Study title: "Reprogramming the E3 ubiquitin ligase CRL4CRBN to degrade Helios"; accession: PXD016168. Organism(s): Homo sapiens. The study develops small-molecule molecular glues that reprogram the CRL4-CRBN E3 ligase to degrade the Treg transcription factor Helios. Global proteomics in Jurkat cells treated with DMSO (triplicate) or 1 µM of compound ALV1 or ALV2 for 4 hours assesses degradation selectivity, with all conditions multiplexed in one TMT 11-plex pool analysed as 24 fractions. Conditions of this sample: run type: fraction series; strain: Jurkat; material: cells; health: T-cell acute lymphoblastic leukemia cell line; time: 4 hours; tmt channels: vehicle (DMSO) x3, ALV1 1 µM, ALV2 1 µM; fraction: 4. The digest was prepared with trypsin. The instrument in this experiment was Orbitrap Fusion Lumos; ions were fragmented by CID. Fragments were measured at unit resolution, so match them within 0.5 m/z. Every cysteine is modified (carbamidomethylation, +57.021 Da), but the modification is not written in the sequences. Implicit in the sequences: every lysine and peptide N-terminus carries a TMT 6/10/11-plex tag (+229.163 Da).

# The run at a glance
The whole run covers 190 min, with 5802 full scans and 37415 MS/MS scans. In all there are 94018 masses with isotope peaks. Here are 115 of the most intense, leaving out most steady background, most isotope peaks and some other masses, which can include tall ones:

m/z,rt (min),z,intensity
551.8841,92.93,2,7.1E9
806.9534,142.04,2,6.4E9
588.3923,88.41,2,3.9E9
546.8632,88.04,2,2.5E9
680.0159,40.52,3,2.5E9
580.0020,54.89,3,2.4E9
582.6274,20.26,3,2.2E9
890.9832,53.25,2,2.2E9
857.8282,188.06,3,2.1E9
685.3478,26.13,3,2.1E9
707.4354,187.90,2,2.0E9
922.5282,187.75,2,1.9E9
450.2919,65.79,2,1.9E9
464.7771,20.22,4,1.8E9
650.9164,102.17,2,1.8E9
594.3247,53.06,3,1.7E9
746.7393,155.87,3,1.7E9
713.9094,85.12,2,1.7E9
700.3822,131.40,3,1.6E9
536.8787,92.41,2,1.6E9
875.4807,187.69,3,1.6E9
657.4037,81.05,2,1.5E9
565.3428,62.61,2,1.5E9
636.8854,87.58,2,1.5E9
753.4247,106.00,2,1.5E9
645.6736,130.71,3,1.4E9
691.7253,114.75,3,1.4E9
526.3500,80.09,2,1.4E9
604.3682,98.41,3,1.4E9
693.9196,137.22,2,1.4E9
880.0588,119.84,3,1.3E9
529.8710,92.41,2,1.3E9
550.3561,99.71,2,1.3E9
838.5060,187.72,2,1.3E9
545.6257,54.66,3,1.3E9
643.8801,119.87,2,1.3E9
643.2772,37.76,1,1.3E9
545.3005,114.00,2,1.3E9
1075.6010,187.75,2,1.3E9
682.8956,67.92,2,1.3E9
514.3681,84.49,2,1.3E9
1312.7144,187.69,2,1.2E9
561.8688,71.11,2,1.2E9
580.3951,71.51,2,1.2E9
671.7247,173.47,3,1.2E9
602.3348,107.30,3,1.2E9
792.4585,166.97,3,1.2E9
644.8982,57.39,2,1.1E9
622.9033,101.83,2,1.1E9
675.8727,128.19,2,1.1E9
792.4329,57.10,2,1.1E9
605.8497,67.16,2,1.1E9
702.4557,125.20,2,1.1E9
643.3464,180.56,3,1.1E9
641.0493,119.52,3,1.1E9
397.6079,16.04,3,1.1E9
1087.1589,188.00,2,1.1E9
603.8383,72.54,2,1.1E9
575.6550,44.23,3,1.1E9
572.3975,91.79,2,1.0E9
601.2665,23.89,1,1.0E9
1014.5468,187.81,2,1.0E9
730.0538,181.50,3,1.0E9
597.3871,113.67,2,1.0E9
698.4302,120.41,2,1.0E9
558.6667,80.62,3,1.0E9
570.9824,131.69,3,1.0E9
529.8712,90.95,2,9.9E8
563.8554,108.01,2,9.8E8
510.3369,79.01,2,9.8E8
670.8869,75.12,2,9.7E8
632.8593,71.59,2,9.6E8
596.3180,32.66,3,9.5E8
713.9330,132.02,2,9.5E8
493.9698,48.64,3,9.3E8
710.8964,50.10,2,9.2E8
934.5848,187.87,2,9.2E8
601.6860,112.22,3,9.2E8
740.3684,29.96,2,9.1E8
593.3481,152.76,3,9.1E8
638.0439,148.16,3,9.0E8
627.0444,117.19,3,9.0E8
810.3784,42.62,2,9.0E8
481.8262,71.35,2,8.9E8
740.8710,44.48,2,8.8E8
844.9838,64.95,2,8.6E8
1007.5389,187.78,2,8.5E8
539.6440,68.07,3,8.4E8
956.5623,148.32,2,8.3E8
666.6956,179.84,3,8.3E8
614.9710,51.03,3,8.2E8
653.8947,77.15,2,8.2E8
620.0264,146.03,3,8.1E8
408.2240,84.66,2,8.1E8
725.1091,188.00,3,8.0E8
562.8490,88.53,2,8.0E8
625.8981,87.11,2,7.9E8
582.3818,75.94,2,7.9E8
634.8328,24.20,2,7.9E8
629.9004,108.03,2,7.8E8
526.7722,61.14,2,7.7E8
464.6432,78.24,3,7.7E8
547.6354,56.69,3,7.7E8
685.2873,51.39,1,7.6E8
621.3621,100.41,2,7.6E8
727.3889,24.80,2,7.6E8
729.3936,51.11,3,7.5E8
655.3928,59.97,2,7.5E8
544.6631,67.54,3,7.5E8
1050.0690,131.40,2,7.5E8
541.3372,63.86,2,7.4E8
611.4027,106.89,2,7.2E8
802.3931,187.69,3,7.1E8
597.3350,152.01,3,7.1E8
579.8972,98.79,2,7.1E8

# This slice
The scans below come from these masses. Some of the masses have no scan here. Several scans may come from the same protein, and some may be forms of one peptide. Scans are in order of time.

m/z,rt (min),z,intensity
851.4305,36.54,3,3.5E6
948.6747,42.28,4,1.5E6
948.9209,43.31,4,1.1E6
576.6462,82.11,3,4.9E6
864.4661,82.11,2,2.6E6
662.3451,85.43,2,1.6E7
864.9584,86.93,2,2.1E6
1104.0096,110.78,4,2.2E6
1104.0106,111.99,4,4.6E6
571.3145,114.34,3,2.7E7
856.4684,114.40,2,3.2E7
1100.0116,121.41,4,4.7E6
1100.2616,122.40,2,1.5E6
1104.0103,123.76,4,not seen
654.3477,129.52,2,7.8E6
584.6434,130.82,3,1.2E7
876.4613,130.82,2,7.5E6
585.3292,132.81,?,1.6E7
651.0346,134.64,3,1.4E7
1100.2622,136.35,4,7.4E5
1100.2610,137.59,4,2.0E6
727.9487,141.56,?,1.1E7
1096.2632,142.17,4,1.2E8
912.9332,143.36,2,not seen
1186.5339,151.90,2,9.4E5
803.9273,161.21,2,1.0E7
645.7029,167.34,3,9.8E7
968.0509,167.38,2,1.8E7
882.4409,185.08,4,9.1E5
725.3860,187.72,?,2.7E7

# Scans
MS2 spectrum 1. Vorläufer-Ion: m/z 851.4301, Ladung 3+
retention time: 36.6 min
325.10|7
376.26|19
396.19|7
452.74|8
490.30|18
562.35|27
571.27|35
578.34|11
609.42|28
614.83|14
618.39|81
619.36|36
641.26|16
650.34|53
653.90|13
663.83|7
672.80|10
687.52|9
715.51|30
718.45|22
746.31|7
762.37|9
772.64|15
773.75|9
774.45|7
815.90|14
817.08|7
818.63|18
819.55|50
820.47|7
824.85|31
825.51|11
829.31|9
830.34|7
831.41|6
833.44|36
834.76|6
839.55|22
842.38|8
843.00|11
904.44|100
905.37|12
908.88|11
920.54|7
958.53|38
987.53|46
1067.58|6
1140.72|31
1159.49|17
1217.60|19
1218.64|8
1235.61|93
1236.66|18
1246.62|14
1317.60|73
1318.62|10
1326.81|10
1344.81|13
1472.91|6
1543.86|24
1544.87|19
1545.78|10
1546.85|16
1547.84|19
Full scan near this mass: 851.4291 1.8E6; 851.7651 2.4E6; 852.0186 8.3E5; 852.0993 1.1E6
Leading candidate: STCPSAAPSASAPAM(ox)TTVENK
Confidence: near certain
From: Cytospin-A (SPECC1L, Q69YQ0)
Peak identities:
376.26 → y1
452.74 → b7^2
490.30 → y2
571.27 → b10-18^2
578.34 → b3
614.83 → b11-18^2
618.39 → y9^2
619.36 → y3
650.34 → b12-18^2
653.90 → y10^2
718.45 → y4
762.37 → b5
815.90 → y14-18^2
819.55 → y5
820.47 → y5 iso1
824.85 → y14^2
833.44 → b6
904.44 → b7
905.37 → b7 iso1
908.88 → b17-18^2
920.54 → y6
958.53 → b18-18^2
1067.58 → y7
1159.49 → b10
1217.60 → y9-18
1235.61 → y9
1236.66 → y9 iso1
1246.62 → b11
1317.60 → b12
1318.62 → b12 iso1

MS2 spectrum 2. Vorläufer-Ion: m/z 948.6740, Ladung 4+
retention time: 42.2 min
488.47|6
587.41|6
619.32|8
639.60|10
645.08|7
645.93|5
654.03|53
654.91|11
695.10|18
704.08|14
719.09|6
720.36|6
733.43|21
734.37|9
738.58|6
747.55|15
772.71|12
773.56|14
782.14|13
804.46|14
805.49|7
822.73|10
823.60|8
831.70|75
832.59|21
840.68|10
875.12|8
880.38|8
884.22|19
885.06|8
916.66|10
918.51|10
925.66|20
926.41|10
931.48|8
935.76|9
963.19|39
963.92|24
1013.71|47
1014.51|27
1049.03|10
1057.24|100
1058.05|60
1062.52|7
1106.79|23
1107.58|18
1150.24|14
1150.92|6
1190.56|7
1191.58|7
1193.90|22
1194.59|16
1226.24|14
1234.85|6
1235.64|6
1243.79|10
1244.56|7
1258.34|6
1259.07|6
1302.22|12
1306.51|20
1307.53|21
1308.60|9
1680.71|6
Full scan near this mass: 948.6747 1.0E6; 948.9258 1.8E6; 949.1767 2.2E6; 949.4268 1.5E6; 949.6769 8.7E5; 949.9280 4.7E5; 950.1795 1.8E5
Leading candidate: SETSVANGSQSESSVSTPSASFEPNNTCENSQSR
Confidence: very likely
From: UBX domain-containing protein 4 (UBXN4, Q92575)
Peak identities:
488.47 → b8^2
654.03 → y11^2
704.08 → b12^2
720.36 → y6
733.43 → b5
734.37 → b5 iso1
747.55 → b13^2
804.46 → b6
805.49 → b6 iso1
880.38 → y7
918.51 → b7
925.66 → b17-18^2
963.19 → y17^2
1013.71 → y18^2
1057.24 → y19^2
1062.52 → b9
1106.79 → y20^2
1150.24 → y21^2
1190.56 → b10
1191.58 → y10-18
1193.90 → y22^2
1234.85 → b23-18^2
1243.79 → b23^2
1258.34 → y23^2
1306.51 → y11
1307.53 → y11 iso1

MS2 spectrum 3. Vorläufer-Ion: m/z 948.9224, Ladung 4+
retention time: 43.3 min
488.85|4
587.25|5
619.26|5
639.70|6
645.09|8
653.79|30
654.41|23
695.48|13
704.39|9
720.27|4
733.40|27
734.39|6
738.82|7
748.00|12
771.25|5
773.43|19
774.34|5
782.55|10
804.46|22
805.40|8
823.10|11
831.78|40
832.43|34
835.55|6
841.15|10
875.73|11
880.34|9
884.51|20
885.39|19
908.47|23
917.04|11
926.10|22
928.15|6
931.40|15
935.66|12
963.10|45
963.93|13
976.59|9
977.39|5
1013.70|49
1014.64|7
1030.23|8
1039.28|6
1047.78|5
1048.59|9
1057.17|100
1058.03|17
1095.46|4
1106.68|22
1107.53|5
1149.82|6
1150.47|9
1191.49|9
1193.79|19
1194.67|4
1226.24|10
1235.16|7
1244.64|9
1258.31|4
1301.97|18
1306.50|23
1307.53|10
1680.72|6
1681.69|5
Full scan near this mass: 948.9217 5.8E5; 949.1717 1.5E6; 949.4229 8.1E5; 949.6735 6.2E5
Relative to scan 2, the neutral mass is about 0.99 Da heavier. Recurring here: that scan's y11^2, y17^2, y18^2, y19^2, y20^2, y21^2, y22^2 and y23^2.
Leading candidate: SETSVAN(deam)GSQSESSVSTPSASFEPNNTCENSQSR
Confidence: likely
From: UBX domain-containing protein 4 (UBXN4, Q92575), if the peptide is right
Peak identities:
653.79 → y11^2
704.39 → b12^2
720.27 → y6
733.40 → b5
734.39 → b5 iso1
748.00 → b13^2
804.46 → b6
805.40 → b6 iso1
835.55 → y14^2
841.15 → b15^2
880.34 → y7
884.51 → b16^2
926.10 → b17-18^2
963.10 → y17^2
976.59 → b8
977.39 → b8 iso1
1013.70 → y18^2
1057.17 → y19^2
1095.46 → y9
1106.68 → y20^2
1150.47 → y21^2
1191.49 → b10 or y10-18
1193.79 → y22^2
1235.16 → b23-18^2
1258.31 → y23^2
1301.97 → y24^2
1306.50 → y11
1307.53 → y11 iso1
1680.72 → b15
1681.69 → b15 iso1

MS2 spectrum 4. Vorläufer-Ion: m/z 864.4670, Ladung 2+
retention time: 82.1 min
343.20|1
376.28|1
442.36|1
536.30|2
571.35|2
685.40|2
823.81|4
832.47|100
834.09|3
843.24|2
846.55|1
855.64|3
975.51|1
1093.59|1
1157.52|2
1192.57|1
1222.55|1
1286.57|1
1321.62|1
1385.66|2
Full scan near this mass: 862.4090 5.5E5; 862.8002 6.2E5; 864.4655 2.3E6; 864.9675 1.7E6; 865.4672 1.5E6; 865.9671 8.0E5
Leading candidate: LVENGGM(ox)FVCK
Confidence: very likely
From: Transcription elongation factor SPT5 (SUPT5H, O00267)
Peak identities:
343.20 → b1
376.28 → y1
536.30 → y2
571.35 → b3
685.40 → b4
855.64 → prec-18^2
1093.59 → b8
1192.57 → b9

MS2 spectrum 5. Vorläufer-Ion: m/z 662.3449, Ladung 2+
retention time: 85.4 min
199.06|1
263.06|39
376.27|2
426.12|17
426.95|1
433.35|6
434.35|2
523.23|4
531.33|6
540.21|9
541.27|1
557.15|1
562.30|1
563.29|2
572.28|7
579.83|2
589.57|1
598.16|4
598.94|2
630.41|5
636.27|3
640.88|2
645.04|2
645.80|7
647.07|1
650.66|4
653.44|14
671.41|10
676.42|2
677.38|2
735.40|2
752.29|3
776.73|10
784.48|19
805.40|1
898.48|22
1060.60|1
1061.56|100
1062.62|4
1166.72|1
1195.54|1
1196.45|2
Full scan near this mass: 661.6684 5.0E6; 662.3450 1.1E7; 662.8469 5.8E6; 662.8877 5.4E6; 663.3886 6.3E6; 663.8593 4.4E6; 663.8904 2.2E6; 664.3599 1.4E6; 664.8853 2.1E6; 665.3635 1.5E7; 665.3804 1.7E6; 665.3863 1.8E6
Leading candidate: QDVVLNYPM(ox)
Confidence: near certain
From: 116 kDa U5 small nuclear ribonucleoprotein component (EFTUD2, Q15029)
Peak identities:
263.06 → y2
426.12 → y3
426.95 → y3 iso1
523.23 → y4-17
540.21 → y4
541.27 → y4 iso1
572.28 → b3
636.27 → y5-17
671.41 → b4
752.29 → y6
784.48 → b5
898.48 → b6
1061.56 → b7
1062.62 → b7 iso1

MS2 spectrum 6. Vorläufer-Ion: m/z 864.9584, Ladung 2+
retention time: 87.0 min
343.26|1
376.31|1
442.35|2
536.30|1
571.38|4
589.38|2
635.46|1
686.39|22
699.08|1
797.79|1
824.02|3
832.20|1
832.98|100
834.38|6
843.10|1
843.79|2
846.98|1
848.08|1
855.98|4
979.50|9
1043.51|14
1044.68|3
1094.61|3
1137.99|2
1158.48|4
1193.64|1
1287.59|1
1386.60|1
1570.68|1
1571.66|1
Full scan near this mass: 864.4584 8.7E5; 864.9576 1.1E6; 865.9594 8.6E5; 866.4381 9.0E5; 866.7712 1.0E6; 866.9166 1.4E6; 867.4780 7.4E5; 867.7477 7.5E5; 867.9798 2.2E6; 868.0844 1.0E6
Compared with scan 4, the neutral mass is about 0.98 Da heavier. The peaks in common include scan 4's b1, b3, y1 and y2.
Leading candidate: LVEN(deam)GGM(ox)FVCK
Confidence: near certain
From: Transcription elongation factor SPT5 (SUPT5H, O00267)
Peak identities:
343.26 → b1
376.31 → y1
442.35 → b2
536.30 → y2
571.38 → b3
635.46 → y3
686.39 → b4
855.98 → prec-18^2
1043.51 → y7
1044.68 → y7 iso1
1094.61 → b8
1158.48 → y8
1193.64 → b9

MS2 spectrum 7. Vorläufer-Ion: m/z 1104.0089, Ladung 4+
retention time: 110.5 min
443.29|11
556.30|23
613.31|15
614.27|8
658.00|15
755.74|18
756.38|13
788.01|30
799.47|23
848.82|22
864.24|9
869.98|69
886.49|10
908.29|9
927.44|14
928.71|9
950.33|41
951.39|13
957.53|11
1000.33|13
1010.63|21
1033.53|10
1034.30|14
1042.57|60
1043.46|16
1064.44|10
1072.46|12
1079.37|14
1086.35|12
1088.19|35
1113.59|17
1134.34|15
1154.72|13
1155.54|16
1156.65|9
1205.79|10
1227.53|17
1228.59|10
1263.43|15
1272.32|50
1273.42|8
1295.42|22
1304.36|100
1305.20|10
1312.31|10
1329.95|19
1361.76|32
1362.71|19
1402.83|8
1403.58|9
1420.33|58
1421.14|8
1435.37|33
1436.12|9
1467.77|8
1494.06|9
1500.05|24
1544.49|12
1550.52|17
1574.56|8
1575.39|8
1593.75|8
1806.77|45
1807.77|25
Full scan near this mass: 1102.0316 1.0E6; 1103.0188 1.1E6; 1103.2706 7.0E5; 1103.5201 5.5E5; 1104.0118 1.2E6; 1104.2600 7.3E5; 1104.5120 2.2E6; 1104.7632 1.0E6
Leading candidate: NVLGWQDANSTEFDPTTSHPVVVDM(ox)PEHNPGQM(ox)GGTMR
Confidence: likely
Could also be: NVLGWQDANSTEFDPTTSHPVVVDM(ox)PEHNPGQMGGTM(ox)R (long shot)
The doubt is over which residue is modified.
From: CTP synthase 1 (CTPS1, P17812)
Peak identities (first sequence):
443.29 → b2
556.30 → b3
613.31 → b4
788.01 → y14^2
799.47 → b5
869.98 → y24^3
908.29 → y25^3
927.44 → b6
950.33 → y9
951.39 → y9 iso1
1000.33 → y27^3
1033.53 → y19-18^2
1042.57 → y19^2 or b7
1064.44 → y10
1113.59 → b8
1154.72 → y21^2
1205.79 → y33^3 or b20-17^2
1227.53 → b9
1228.59 → b9 iso1
1263.43 → b21^2
1304.36 → y24^2
1361.76 → y25^2
1420.33 → b24^2
1435.37 → y26^2
1494.06 → b25^2
1500.05 → y27^2
1550.52 → y28^2
1574.56 → y14
1575.39 → y14 iso1
1593.75 → y29^2
1806.77 → b14

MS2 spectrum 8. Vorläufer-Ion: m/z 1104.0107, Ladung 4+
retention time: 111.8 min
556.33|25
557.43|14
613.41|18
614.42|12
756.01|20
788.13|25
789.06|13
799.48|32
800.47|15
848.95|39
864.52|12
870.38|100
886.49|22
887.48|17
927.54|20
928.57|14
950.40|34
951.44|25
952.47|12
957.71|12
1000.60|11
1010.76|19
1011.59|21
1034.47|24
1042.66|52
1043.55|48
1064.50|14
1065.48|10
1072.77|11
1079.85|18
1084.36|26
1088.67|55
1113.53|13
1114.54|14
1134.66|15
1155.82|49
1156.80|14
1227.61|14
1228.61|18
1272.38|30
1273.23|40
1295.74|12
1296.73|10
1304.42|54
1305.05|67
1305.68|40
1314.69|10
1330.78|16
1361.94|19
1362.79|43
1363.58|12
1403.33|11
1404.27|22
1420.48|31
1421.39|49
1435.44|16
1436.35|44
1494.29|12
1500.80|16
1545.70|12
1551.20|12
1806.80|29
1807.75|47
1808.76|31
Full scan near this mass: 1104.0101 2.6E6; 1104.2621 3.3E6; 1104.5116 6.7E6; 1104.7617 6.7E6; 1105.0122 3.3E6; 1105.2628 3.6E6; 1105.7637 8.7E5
Leading candidate: NVLGWQDANSTEFDPTTSHPVVVDM(ox)PEHNPGQM(ox)GGTMR
Confidence: toss-up
Could also be: NVLGWQDANSTEFDPTTSHPVVVDM(ox)PEHNPGQMGGTM(ox)R (long shot)
The doubt is over which residue is modified.
From: CTP synthase 1 (CTPS1, P17812)
Peak identities (first sequence):
556.33 → b3
613.41 → b4
799.48 → b5
800.47 → b5 iso1
927.54 → b6
928.57 → b6 iso1
950.40 → y9
951.44 → y9 iso1
1042.66 → y19^2
1064.50 → y10
1065.48 → y10 iso1
1113.53 → b8
1227.61 → b9
1304.42 → y24^2 or b22-18^2
1314.69 → b10
1361.94 → y25^2
1362.79 → b23^2
1420.48 → b24^2
1435.44 → y26^2
1806.80 → b14
1807.75 → y33^2

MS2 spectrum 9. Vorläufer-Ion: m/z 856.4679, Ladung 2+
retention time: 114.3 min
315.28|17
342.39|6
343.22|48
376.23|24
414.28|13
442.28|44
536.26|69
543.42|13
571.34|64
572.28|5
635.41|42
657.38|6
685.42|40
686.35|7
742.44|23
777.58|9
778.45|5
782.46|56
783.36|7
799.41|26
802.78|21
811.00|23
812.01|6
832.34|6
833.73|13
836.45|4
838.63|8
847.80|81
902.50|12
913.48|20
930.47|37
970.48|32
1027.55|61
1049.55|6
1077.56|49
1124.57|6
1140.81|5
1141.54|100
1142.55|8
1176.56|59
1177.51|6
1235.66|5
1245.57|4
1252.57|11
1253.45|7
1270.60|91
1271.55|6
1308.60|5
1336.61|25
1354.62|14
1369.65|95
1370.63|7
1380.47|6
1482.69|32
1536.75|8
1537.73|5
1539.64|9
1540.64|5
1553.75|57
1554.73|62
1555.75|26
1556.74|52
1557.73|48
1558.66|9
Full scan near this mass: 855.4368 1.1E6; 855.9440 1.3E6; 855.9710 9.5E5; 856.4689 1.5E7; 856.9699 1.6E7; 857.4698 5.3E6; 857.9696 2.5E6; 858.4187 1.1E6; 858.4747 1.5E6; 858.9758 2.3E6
Against scan 4, this peptide measures about 16.00 Da lighter. Shared peaks include scan 4's b1, b3, b4, y1 and y2. Shifted by that mass: scan 4's b8 to 1077.56, b9 to 1176.56.
Leading candidate: LVENGGMFVCK
Confidence: near certain
From: Transcription elongation factor SPT5 (SUPT5H, O00267)
Peak identities:
315.28 → a1
343.22 → b1
376.23 → y1
414.28 → a2
442.28 → b2
536.26 → y2
543.42 → a3
571.34 → b3
572.28 → b3 iso1
635.41 → y3
657.38 → a4
685.42 → b4
686.35 → b4 iso1
742.44 → b5
782.46 → y4
783.36 → y4 iso1
799.41 → b6
847.80 → prec-18^2
902.50 → a7
913.48 → y5
930.47 → b7
970.48 → y6
1027.55 → y7
1049.55 → a8
1077.56 → b8
1124.57 → y8-17
1141.54 → y8
1142.55 → y8 iso1
1176.56 → b9
1177.51 → b9 iso1
1252.57 → y9-18
1253.45 → y9-18 iso1
1270.60 → y9
1271.55 → y9 iso1
1308.60 → a10
1336.61 → b10
1369.65 → y10
1370.63 → y10 iso1

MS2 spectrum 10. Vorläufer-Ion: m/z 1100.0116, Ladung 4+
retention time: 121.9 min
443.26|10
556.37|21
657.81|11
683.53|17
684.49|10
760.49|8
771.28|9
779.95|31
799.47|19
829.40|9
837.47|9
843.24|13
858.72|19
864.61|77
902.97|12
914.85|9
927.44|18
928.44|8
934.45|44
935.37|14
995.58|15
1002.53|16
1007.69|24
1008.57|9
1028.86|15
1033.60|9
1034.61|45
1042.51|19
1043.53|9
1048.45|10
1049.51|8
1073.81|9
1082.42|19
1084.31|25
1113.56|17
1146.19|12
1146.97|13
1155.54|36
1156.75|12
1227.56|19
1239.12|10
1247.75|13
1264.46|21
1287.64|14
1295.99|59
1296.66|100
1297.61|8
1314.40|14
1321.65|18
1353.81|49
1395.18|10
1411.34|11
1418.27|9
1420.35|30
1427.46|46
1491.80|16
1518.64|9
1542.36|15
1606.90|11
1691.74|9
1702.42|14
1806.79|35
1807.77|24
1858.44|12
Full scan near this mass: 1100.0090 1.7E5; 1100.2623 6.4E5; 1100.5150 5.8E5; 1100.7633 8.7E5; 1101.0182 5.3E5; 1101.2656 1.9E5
Leading candidate: NVLGWQDANSTEFDPTTSHPVVVDM(ox)PEHNPGQMGGTMR
Confidence: very likely
From: CTP synthase 1 (CTPS1, P17812)
Peak identities:
443.26 → b2
556.37 → b3
657.81 → y12^2 or b10^2
779.95 → y14^2
799.47 → b5
837.47 → y8 or y15^2
864.61 → y24^3
902.97 → y25^3
927.44 → b6
928.44 → b6 iso1
934.45 → y9
935.37 → y9 iso1
1034.61 → y19^2
1042.51 → b7
1043.53 → b7 iso1
1048.45 → y10
1049.51 → y10 iso1
1113.56 → b8
1146.97 → y21^2
1155.54 → b29^3
1227.56 → b9
1247.75 → y23^2
1295.99 → y24^2
1314.40 → y12
1353.81 → y25^2
1411.34 → b24-18^2
1418.27 → y26-18^2
1420.35 → b24^2
1427.46 → y26^2
1491.80 → y27^2
1542.36 → b26^2 or y28^2
1606.90 → b27^2
1691.74 → b13
1806.79 → b14
1807.77 → b14 iso1

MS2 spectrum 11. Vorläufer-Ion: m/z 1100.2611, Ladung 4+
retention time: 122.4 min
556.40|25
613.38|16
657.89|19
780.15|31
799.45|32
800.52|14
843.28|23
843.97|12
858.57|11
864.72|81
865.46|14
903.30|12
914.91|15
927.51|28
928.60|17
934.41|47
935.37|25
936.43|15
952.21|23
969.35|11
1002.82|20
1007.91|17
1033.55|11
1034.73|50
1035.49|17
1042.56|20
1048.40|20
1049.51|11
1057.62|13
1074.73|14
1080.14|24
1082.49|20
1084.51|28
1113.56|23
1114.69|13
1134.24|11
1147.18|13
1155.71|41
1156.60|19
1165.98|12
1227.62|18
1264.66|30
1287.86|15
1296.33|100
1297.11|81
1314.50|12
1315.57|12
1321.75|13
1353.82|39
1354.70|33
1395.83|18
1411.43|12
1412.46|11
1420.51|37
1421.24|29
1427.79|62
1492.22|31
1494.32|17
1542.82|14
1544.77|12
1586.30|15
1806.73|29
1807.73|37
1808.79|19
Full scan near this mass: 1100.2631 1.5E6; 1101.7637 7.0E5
Leading candidate: NVLGWQDANSTEFDPTTSHPVVVDM(ox)PEHNPGQMGGTMR with an M+1 precursor
Confidence: long shot
Could also be: NVLGWQDANSTEFDPTTSHPVVVDM(ox)PEHN(deam)PGQMGGTMR (long shot)
A deamidated peptide is hard to tell from a heavier isotope of the unmodified one.
From: CTP synthase 1 (CTPS1, P17812), if the peptide is right
Peak identities (first sequence):
556.40 → b3
613.38 → b4
657.89 → y12^2 or b10^2
780.15 → y7 or y14^2
799.45 → b5
800.52 → b5 iso1
864.72 → y24^3
927.51 → b6
928.60 → b6 iso1
934.41 → y9
935.37 → y9 iso1
1034.73 → y19^2
1042.56 → b7
1048.40 → y10
1049.51 → y10 iso1
1057.62 → y29^3
1113.56 → b8
1114.69 → b8 iso1
1165.98 → b19^2
1227.62 → b9
1296.33 → y24^2
1314.50 → y12
1315.57 → y12 iso1
1353.82 → y25^2
1420.51 → b24^2
1544.77 → b12
1806.73 → b14
1807.73 → b14 iso1

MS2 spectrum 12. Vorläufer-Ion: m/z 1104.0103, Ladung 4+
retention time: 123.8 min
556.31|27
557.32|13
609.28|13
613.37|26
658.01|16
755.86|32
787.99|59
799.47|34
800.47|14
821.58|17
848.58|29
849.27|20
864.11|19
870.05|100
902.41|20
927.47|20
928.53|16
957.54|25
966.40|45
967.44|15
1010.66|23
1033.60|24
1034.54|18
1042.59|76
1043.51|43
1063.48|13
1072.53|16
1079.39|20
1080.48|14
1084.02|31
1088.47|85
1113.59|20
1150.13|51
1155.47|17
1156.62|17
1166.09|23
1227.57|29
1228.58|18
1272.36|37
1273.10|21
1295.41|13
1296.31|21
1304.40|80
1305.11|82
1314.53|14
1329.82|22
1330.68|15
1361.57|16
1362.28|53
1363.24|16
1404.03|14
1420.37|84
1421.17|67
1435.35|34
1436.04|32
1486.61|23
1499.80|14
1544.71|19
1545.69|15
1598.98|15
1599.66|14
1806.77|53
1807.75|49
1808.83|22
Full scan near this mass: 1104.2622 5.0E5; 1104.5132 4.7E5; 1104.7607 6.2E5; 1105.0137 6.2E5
Against scan 10, the neutral mass is about 15.99 Da heavier. Shared peaks include that scan's b3, b5, b6, b8, b9, b14 and b24^2. Shifted by that mass, divided by the ion's charge: scan 10's y14^2 to 787.99, y24^3 to 870.05, y25^2 to 1361.57, y26^2 to 1435.35, y27^2 to 1499.80.
Leading candidate: NVLGWQDANSTEFDPTTSHPVVVDMPEHNPGQM(ox)GGTM(ox)R
Confidence: very likely
From: CTP synthase 1 (CTPS1, P17812)
Peak identities:
556.31 → b3
557.32 → b3 iso1
609.28 → y11^2
613.37 → b4
658.01 → b10^2
787.99 → y14^2
799.47 → b5
800.47 → b5 iso1
870.05 → y24^3
927.47 → b6
928.53 → b6 iso1
966.40 → y9
967.44 → y9 iso1
1033.60 → y19-18^2
1042.59 → y19^2 or b7
1080.48 → y10
1113.59 → b8
1150.13 → b29^3
1156.62 → b19-18^2
1227.57 → b9
1228.58 → b9 iso1
1304.40 → y24^2 or b22-18^2
1314.53 → b10
1361.57 → y25^2
1420.37 → b24^2
1435.35 → y26^2
1499.80 → y27^2
1544.71 → b12
1545.69 → b12 iso1
1598.98 → b27^2
1806.77 → b14

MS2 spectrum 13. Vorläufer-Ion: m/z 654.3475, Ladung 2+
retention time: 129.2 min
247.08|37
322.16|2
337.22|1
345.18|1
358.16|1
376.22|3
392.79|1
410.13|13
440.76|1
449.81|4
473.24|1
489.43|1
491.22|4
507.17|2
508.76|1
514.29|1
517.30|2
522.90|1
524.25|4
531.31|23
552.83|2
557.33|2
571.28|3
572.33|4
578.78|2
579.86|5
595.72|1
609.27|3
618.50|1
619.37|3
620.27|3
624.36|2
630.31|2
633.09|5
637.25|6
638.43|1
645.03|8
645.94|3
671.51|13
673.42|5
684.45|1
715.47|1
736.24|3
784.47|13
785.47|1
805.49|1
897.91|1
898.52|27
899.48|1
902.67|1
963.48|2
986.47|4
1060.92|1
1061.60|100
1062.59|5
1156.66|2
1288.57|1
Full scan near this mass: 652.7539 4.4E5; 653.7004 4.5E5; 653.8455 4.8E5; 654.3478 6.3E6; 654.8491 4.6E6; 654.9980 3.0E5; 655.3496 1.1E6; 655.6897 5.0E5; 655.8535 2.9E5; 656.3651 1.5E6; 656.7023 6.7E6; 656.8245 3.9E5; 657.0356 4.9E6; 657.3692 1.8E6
Against scan 5, the neutral mass is about 15.99 Da lighter. Shared peaks include scan 5's b3, b4, b5, b6 and b7. Shifted by that mass: that scan's y2 to 247.08, y3 to 410.13, y4 to 524.25, y6 to 736.24.
Leading candidate: QDVVLNYPM
Confidence: near certain
From: 116 kDa U5 small nuclear ribonucleoprotein component (EFTUD2, Q15029)
Peak identities:
247.08 → y2
410.13 → y3
507.17 → y4-17
524.25 → y4
572.33 → b3
619.37 → y5-18
620.27 → y5-17
637.25 → y5
638.43 → y5 iso1
645.03 → prec-18^2
671.51 → b4
736.24 → y6
784.47 → b5
785.47 → b5 iso1
898.52 → b6
899.48 → b6 iso1
1061.60 → b7
1062.59 → b7 iso1

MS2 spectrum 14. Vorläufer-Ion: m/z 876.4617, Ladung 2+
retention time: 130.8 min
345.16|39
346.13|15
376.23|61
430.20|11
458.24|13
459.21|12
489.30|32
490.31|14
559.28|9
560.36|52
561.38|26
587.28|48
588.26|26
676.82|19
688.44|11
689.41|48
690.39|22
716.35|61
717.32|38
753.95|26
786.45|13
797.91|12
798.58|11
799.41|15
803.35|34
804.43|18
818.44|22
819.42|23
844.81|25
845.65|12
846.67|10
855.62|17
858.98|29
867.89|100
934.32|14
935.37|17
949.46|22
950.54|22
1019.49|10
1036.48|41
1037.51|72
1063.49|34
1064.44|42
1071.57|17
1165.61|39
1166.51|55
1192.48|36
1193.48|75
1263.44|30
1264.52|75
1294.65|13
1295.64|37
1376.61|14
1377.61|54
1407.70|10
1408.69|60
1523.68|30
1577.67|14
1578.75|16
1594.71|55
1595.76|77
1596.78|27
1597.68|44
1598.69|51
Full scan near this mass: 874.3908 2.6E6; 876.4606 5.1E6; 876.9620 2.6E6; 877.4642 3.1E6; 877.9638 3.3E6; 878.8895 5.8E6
Leading candidate: DLEESMEEALK
Confidence: near certain
From: AT-rich interactive domain-containing protein 4A (ARID4A, P29374)
Peak identities:
345.16 → b1
376.23 → y1
430.20 → a2
458.24 → b2
489.30 → y2
559.28 → a3
560.36 → y3
561.38 → y3 iso1
587.28 → b3
688.44 → a4
689.41 → y4
690.39 → y4 iso1
716.35 → b4
803.35 → b5
804.43 → b5 iso1
818.44 → y5
867.89 → prec-18^2
934.32 → b6
949.46 → y6
1019.49 → y7-17
1036.48 → y7
1063.49 → b7
1165.61 → y8
1192.48 → b8
1263.44 → b9
1294.65 → y9
1376.61 → b10
1407.70 → y10

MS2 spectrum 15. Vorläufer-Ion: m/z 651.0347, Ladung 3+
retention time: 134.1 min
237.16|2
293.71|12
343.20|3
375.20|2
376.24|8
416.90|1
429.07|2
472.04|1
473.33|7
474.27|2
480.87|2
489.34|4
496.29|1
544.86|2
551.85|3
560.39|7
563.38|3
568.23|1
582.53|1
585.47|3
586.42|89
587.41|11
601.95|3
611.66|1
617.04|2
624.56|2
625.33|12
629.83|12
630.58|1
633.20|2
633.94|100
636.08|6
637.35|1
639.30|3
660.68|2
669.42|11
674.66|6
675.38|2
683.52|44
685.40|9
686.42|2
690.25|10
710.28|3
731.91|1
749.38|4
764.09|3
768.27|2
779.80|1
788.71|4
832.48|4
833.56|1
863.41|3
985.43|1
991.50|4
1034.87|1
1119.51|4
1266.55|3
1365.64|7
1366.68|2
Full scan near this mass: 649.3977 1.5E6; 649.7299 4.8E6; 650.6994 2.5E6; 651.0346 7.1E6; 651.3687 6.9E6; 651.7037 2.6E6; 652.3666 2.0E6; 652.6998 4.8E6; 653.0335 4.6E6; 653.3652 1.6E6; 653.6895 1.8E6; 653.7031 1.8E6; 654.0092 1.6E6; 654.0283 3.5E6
Leading candidate: LGYWNQQM(ox)VPIK
Confidence: near certain
From: Transcription elongation factor SPT5 (SUPT5H, O00267)
Peak identities:
293.71 → y3^2
343.20 → b1
376.24 → y1
480.87 → y6^2
489.34 → y2
544.86 → y7^2
560.39 → b7^2
563.38 → b3
586.42 → y3
587.41 → y3 iso1
601.95 → y8^2
633.94 → b8^2
683.52 → b9^2
685.40 → y4
686.42 → y4 iso1
749.38 → b4
832.48 → y5
833.56 → y5 iso1
863.41 → b5
991.50 → b6
1119.51 → b7
1266.55 → b8
1365.64 → b9
1366.68 → b9 iso1

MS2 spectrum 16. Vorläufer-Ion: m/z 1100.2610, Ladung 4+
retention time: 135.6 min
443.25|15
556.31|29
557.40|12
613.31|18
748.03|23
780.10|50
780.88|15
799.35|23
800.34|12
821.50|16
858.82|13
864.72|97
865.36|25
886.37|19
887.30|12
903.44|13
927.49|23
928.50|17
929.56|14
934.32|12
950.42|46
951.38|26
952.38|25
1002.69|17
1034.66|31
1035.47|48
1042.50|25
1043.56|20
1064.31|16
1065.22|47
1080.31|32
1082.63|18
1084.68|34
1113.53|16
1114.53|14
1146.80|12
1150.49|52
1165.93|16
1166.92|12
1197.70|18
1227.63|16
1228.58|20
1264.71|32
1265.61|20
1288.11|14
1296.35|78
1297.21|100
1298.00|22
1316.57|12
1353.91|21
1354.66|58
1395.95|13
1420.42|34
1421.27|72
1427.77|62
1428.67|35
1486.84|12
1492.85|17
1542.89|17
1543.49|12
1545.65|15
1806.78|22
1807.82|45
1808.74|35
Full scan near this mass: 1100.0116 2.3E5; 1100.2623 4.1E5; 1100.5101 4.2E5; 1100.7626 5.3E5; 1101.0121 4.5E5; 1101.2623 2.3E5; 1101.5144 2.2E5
Compared with scan 10, the neutral mass is about 1.00 Da heavier. Shared peaks include that scan's b9, b14, b24^2, y19^2, y21^2, y24^2, y24^3 and y26^2.
Leading candidate: NVLGWQDANSTEFDPTTSHPVVVDMPEHN(deam)PGQM(ox)GGTMR
Confidence: toss-up
Could also be: NVLGWQDANSTEFDPTTSHPVVVDMPEHNPGQ(deam)M(ox)GGTMR (long shot); NVLGWQDAN(deam)STEFDPTTSHPVVVDMPEHNPGQM(ox)GGTMR (long shot)
The doubt is over which residue is modified.
From: CTP synthase 1 (CTPS1, P17812)
Peak identities (first sequence):
443.25 → b2
556.31 → b3
557.40 → b3 iso1
613.31 → b4
799.35 → b5
800.34 → b5 iso1
864.72 → y24^3
927.49 → b6
928.50 → b6 iso1
950.42 → y9
951.38 → y9 iso1
1034.66 → y19^2
1042.50 → b7
1043.56 → b7 iso1
1065.22 → y10
1113.53 → b8
1114.53 → b8 iso1
1146.80 → y21^2
1150.49 → b29^3
1165.93 → b19^2
1197.70 → y22^2
1227.63 → b9
1296.35 → y24^2
1353.91 → y25^2 or b23-18^2
1420.42 → b24^2
1427.77 → y26^2
1542.89 → y28^2
1806.78 → b14

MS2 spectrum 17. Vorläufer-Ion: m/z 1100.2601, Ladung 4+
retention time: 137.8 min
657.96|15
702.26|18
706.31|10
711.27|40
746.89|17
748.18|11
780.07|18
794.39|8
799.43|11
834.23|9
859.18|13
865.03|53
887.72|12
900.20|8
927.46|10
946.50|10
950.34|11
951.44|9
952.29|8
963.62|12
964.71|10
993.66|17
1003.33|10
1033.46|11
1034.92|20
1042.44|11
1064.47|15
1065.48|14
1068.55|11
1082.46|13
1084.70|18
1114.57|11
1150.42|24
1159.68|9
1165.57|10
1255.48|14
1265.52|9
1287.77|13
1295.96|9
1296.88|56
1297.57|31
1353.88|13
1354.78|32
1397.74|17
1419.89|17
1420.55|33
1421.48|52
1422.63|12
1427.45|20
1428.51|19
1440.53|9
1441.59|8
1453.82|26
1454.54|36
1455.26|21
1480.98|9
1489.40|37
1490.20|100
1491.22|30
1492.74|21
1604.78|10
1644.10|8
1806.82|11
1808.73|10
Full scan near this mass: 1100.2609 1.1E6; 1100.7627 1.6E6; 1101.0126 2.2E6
Leading candidate: NVLGWQDANSTEFDPTTSHPVVVDMPEHN(deam)PGQM(ox)GGTMR
Confidence: toss-up
Could also be: NVLGWQDANSTEFDPTTSHPVVVDMPEHNPGQ(deam)M(ox)GGTMR (long shot)
The doubt is over which residue is modified.
From: CTP synthase 1 (CTPS1, P17812), if the peptide is right
Peak identities (first sequence):
799.43 → b5
865.03 → y24^3
927.46 → b6
950.34 → y9
951.44 → y9 iso1
1034.92 → y19^2
1042.44 → b7
1150.42 → b29^3
1165.57 → b19^2
1296.88 → y24^2
1297.57 → b10-17
1353.88 → b23-18^2 or y25^2
1397.74 → b11-18
1420.55 → b24^2
1806.82 → b14

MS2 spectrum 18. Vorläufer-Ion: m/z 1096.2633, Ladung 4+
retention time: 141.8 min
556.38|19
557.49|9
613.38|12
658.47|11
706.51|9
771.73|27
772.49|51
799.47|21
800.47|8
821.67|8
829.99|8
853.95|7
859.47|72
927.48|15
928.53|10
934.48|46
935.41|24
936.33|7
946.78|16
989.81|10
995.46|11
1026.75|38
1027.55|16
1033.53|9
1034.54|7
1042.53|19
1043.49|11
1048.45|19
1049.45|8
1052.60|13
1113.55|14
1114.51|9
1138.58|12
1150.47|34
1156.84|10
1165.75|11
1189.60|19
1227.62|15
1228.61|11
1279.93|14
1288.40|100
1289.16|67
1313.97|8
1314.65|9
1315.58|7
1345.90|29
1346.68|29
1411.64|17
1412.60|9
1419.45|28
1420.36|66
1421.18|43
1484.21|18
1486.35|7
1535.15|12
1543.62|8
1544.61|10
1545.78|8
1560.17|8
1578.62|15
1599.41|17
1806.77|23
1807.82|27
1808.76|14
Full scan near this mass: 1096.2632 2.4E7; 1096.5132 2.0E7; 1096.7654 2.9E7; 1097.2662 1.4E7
Leading candidate: NVLGWQDANSTEFDPTTSHPVVVDMPEHNPGQMGGTMR with an M+1 precursor
Confidence: likely
Could also be: NVLGWQDANSTEFDPTTSHPVVVDMPEHN(deam)PGQMGGTMR (long shot)
A deamidated peptide is hard to tell from a heavier isotope of the unmodified one.
From: CTP synthase 1 (CTPS1, P17812), if the peptide is right
Peak identities (first sequence):
556.38 → b3
557.49 → b3 iso1
613.38 → b4
706.51 → y13^2
799.47 → b5
800.47 → b5 iso1
859.47 → y24^3
927.48 → b6
928.53 → b6 iso1
934.48 → y9
935.41 → y9 iso1
946.78 → y26^3
989.81 → y27^3
1026.75 → y19^2
1042.53 → b7
1043.49 → b7 iso1
1048.45 → y10
1049.45 → y10 iso1
1113.55 → b8
1114.51 → b8 iso1
1138.58 → y21^2
1165.75 → b19^2
1227.62 → b9
1228.61 → b9 iso1
1288.40 → y24^2
1313.97 → y36^3
1314.65 → b10 or y12
1345.90 → y25^2
1411.64 → y13
1412.60 → y13 iso1
1419.45 → y26^2
1420.36 → b24^2
1806.77 → b14
1807.82 → b14 iso1

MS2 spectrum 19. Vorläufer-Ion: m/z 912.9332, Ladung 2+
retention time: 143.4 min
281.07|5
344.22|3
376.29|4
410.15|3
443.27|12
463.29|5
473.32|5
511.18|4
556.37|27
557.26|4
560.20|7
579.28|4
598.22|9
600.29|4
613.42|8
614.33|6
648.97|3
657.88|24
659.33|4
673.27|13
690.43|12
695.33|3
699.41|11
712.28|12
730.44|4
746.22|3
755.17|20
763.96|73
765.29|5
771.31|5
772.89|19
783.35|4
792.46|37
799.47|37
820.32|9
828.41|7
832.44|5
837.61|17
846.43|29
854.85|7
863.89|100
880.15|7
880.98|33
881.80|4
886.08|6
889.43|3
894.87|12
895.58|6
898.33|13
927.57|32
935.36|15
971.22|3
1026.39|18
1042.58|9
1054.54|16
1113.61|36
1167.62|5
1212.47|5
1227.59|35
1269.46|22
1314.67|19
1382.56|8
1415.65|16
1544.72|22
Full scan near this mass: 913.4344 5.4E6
Against scan 10, the neutral mass is about 2572.17 Da lighter. The peaks in common include scan 10's b2, b3, b5, b6, b7, b8 and b9.
Leading candidate: NVLGWQDANSTEFD
Confidence: near certain
From: CTP synthase 1 (CTPS1, P17812)
Peak identities:
281.07 → y2
344.22 → b1
410.15 → y3
443.27 → b2
511.18 → y4
556.37 → b3
557.26 → b3 iso1
598.22 → y5
613.42 → b4
695.33 → y6-17
712.28 → y6
765.29 → y7-18
783.35 → y7
799.47 → b5
898.33 → y8
927.57 → b6
1026.39 → y9
1042.58 → b7
1113.61 → b8
1212.47 → y10
1227.59 → b9
1269.46 → y11
1314.67 → b10
1382.56 → y12
1415.65 → b11
1544.72 → b12

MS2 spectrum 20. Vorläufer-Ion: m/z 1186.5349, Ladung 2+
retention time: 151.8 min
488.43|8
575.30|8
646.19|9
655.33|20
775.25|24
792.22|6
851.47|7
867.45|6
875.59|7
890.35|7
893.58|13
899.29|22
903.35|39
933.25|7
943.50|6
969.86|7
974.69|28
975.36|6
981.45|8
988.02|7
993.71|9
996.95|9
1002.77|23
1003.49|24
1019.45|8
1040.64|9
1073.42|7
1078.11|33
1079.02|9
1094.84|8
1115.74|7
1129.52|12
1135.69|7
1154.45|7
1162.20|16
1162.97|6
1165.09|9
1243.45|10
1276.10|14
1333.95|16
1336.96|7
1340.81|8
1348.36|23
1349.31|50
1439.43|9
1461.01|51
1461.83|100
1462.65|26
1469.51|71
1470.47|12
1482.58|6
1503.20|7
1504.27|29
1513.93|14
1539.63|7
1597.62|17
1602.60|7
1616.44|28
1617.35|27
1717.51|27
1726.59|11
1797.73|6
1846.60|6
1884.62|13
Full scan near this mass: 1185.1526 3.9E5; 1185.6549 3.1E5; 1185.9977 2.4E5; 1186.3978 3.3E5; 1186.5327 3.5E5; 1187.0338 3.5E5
Leading candidate: EESAEQPEFYYDEFGFR
Confidence: near certain
From: Small G protein signaling modulator 3 (SGSM3, Q96HU1)
Peak identities:
575.30 → b3
646.19 → b4
655.33 → y5
775.25 → b5
890.35 → y14-18^2
899.29 → y14^2
903.35 → b6
933.25 → y7
1129.52 → b8
1243.45 → y9
1439.43 → b10
1469.51 → y11
1470.47 → y11 iso1
1597.62 → y12
1602.60 → b11
1717.51 → b12
1726.59 → y13
1797.73 → y14
1846.60 → b13
1884.62 → y15

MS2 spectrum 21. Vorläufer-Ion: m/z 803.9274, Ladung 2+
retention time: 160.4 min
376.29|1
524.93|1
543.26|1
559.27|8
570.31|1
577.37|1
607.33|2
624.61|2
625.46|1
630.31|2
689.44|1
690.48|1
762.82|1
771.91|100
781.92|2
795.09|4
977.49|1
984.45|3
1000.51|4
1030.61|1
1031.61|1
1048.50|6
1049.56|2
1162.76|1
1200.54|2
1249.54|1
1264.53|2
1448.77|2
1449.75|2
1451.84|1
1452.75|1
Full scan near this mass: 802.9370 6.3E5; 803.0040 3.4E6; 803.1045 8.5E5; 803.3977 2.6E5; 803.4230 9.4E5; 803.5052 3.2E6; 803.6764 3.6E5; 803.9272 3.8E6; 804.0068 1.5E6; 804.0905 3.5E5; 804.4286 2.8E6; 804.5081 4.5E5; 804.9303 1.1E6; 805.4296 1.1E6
Leading candidate: ITDAIQEWVM(ox)R
Confidence: likely
From: CTP synthase 1 (CTPS1, P17812), if the peptide is right
Peak identities:
559.27 → b3
795.09 → prec-18^2
1000.51 → b7
1048.50 → y8
1049.56 → y8 iso1

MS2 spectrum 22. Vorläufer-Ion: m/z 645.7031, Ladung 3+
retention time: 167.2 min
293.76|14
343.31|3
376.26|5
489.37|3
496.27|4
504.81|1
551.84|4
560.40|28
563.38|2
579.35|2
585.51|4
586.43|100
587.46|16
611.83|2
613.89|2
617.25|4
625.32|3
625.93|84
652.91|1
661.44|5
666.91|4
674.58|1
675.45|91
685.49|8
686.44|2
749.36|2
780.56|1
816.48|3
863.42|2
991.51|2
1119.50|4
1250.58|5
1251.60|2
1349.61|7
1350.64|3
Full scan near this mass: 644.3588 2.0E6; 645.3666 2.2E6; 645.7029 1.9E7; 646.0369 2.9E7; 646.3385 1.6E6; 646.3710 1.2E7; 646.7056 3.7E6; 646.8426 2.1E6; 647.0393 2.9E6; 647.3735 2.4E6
Against scan 15, the neutral mass is about 15.99 Da lighter. Shared peaks include that scan's b6, b7, b7^2, y1, y2, y3, y3^2 and y4. Shifted by that mass, divided by the ion's charge: scan 15's b8 to 1250.58, b8^2 to 625.93, b9 to 1349.61, b9^2 to 675.45, y5 to 816.48.
Leading candidate: LGYWNQQMVPIK
Confidence: near certain
From: Transcription elongation factor SPT5 (SUPT5H, O00267)
Peak identities:
293.76 → y3^2
376.26 → y1
489.37 → y2
496.27 → b6^2
560.40 → b7^2
563.38 → b3
586.43 → y3
587.46 → y3 iso1
625.93 → b8^2
675.45 → b9^2
685.49 → y4
686.44 → y4 iso1
749.36 → b4
816.48 → y5
863.42 → b5
991.51 → b6
1119.50 → b7
1250.58 → b8
1251.60 → b8 iso1
1349.61 → b9
1350.64 → b9 iso1

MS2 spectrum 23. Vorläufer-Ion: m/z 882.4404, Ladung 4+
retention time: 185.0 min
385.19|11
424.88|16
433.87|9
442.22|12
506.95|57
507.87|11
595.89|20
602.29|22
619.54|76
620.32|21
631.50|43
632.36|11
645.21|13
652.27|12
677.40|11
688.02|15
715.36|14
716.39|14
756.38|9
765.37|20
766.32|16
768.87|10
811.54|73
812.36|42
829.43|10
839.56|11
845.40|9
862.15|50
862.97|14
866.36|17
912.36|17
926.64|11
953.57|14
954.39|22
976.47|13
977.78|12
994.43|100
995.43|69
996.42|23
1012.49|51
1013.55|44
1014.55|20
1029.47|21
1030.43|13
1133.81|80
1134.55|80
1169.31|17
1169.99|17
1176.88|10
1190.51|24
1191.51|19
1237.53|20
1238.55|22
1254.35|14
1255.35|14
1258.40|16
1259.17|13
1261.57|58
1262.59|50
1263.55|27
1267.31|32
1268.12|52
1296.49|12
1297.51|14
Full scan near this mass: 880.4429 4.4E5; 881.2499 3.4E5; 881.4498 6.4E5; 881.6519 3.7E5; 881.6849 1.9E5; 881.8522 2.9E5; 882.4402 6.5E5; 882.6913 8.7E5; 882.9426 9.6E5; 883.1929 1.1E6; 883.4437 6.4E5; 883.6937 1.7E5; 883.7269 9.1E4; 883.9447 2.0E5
Leading candidate: DCFLTQPVAPESTETPTADPQPSLLCGPLR
Confidence: near certain
From: Isoform 3 of FYVE, RhoGEF and PH domain-containing protein 3 (FGD3, Q5JSP0-3)
Peak identities:
385.19 → y3
442.22 → y4
506.95 → y9^2
602.29 → y5
619.54 → y11^2
652.27 → b3
715.36 → y6
765.37 → b4
811.54 → y15^2
862.15 → y16^2
866.36 → b5
926.64 → y17^2
953.57 → b15^2
976.47 → b6-18
994.43 → b6
995.43 → b6 iso1
1012.49 → y9
1133.81 → y21^2
1169.31 → y22^2
1190.51 → b8
1191.51 → b8 iso1
1237.53 → y11
1261.57 → b9
1262.59 → b9 iso1
1267.31 → y24^2

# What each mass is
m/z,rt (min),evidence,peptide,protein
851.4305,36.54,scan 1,STCPSAAPSASAPAM(ox)TTVENK,SPECC1L
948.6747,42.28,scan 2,SETSVANGSQSESSVSTPSASFEPNNTCENSQSR,UBXN4
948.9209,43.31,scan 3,SETSVAN(deam)GSQSESSVSTPSASFEPNNTCENSQSR (uncertain),"UBXN4, if the peptide is right"
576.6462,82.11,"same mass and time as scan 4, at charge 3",LVENGGM(ox)FVCK,SUPT5H
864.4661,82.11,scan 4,LVENGGM(ox)FVCK,SUPT5H
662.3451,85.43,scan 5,QDVVLNYPM(ox),EFTUD2
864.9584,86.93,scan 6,LVEN(deam)GGM(ox)FVCK,SUPT5H
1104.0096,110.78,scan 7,NVLGWQDANSTEFDPTTSHPVVVDM(ox)PEHNPGQM(ox)GGTMR (site uncertain),CTPS1
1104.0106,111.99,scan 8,NVLGWQDANSTEFDPTTSHPVVVDM(ox)PEHNPGQM(ox)GGTMR (site uncertain),CTPS1
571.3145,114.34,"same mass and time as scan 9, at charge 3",LVENGGMFVCK,SUPT5H
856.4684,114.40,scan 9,LVENGGMFVCK,SUPT5H
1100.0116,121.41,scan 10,NVLGWQDANSTEFDPTTSHPVVVDM(ox)PEHNPGQMGGTMR,CTPS1
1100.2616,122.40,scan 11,NVLGWQDANSTEFDPTTSHPVVVDM(ox)PEHNPGQMGGTMR with an M+1 precursor (only a guess),"CTPS1, if the peptide is right"
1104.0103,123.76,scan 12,NVLGWQDANSTEFDPTTSHPVVVDMPEHNPGQM(ox)GGTM(ox)R,CTPS1
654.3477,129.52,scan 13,QDVVLNYPM,EFTUD2
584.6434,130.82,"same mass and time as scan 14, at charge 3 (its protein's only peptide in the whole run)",DLEESMEEALK,ARID4A (rests on one peptide)
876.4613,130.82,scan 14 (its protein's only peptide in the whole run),DLEESMEEALK,ARID4A (rests on one peptide)
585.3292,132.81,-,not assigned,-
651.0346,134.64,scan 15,LGYWNQQM(ox)VPIK,SUPT5H
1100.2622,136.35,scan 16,NVLGWQDANSTEFDPTTSHPVVVDMPEHN(deam)PGQM(ox)GGTMR (site uncertain),CTPS1
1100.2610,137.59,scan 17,NVLGWQDANSTEFDPTTSHPVVVDMPEHN(deam)PGQM(ox)GGTMR (only a guess),"CTPS1, if the peptide is right"
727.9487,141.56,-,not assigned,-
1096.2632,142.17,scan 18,NVLGWQDANSTEFDPTTSHPVVVDMPEHNPGQMGGTMR with an M+1 precursor (uncertain),"CTPS1, if the peptide is right"
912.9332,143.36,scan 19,NVLGWQDANSTEFD,CTPS1
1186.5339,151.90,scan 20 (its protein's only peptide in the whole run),EESAEQPEFYYDEFGFR,SGSM3 (rests on one peptide)
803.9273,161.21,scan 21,ITDAIQEWVM(ox)R (uncertain),"CTPS1, if the peptide is right"
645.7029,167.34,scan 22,LGYWNQQMVPIK,SUPT5H
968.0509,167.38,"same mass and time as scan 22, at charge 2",LGYWNQQMVPIK,SUPT5H
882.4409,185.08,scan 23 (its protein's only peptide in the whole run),DCFLTQPVAPESTETPTADPQPSLLCGPLR,FGD3 (rests on one peptide)
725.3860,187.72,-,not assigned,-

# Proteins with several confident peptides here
- Scans 4, 6, 9, 15 and 22: 2 peptides of Transcription elongation factor SPT5 (SUPT5H, O00267). These scans cover residues 247-258 and 629-639 of its 1087 residues.
- Scans 7, 8, 10, 12, 16 and 19: 2 peptides of CTP synthase 1 (CTPS1, P17812). These scans cover residues 412-449 of its 591 residues. Scans 11, 17, 18 and 21 may belong here too.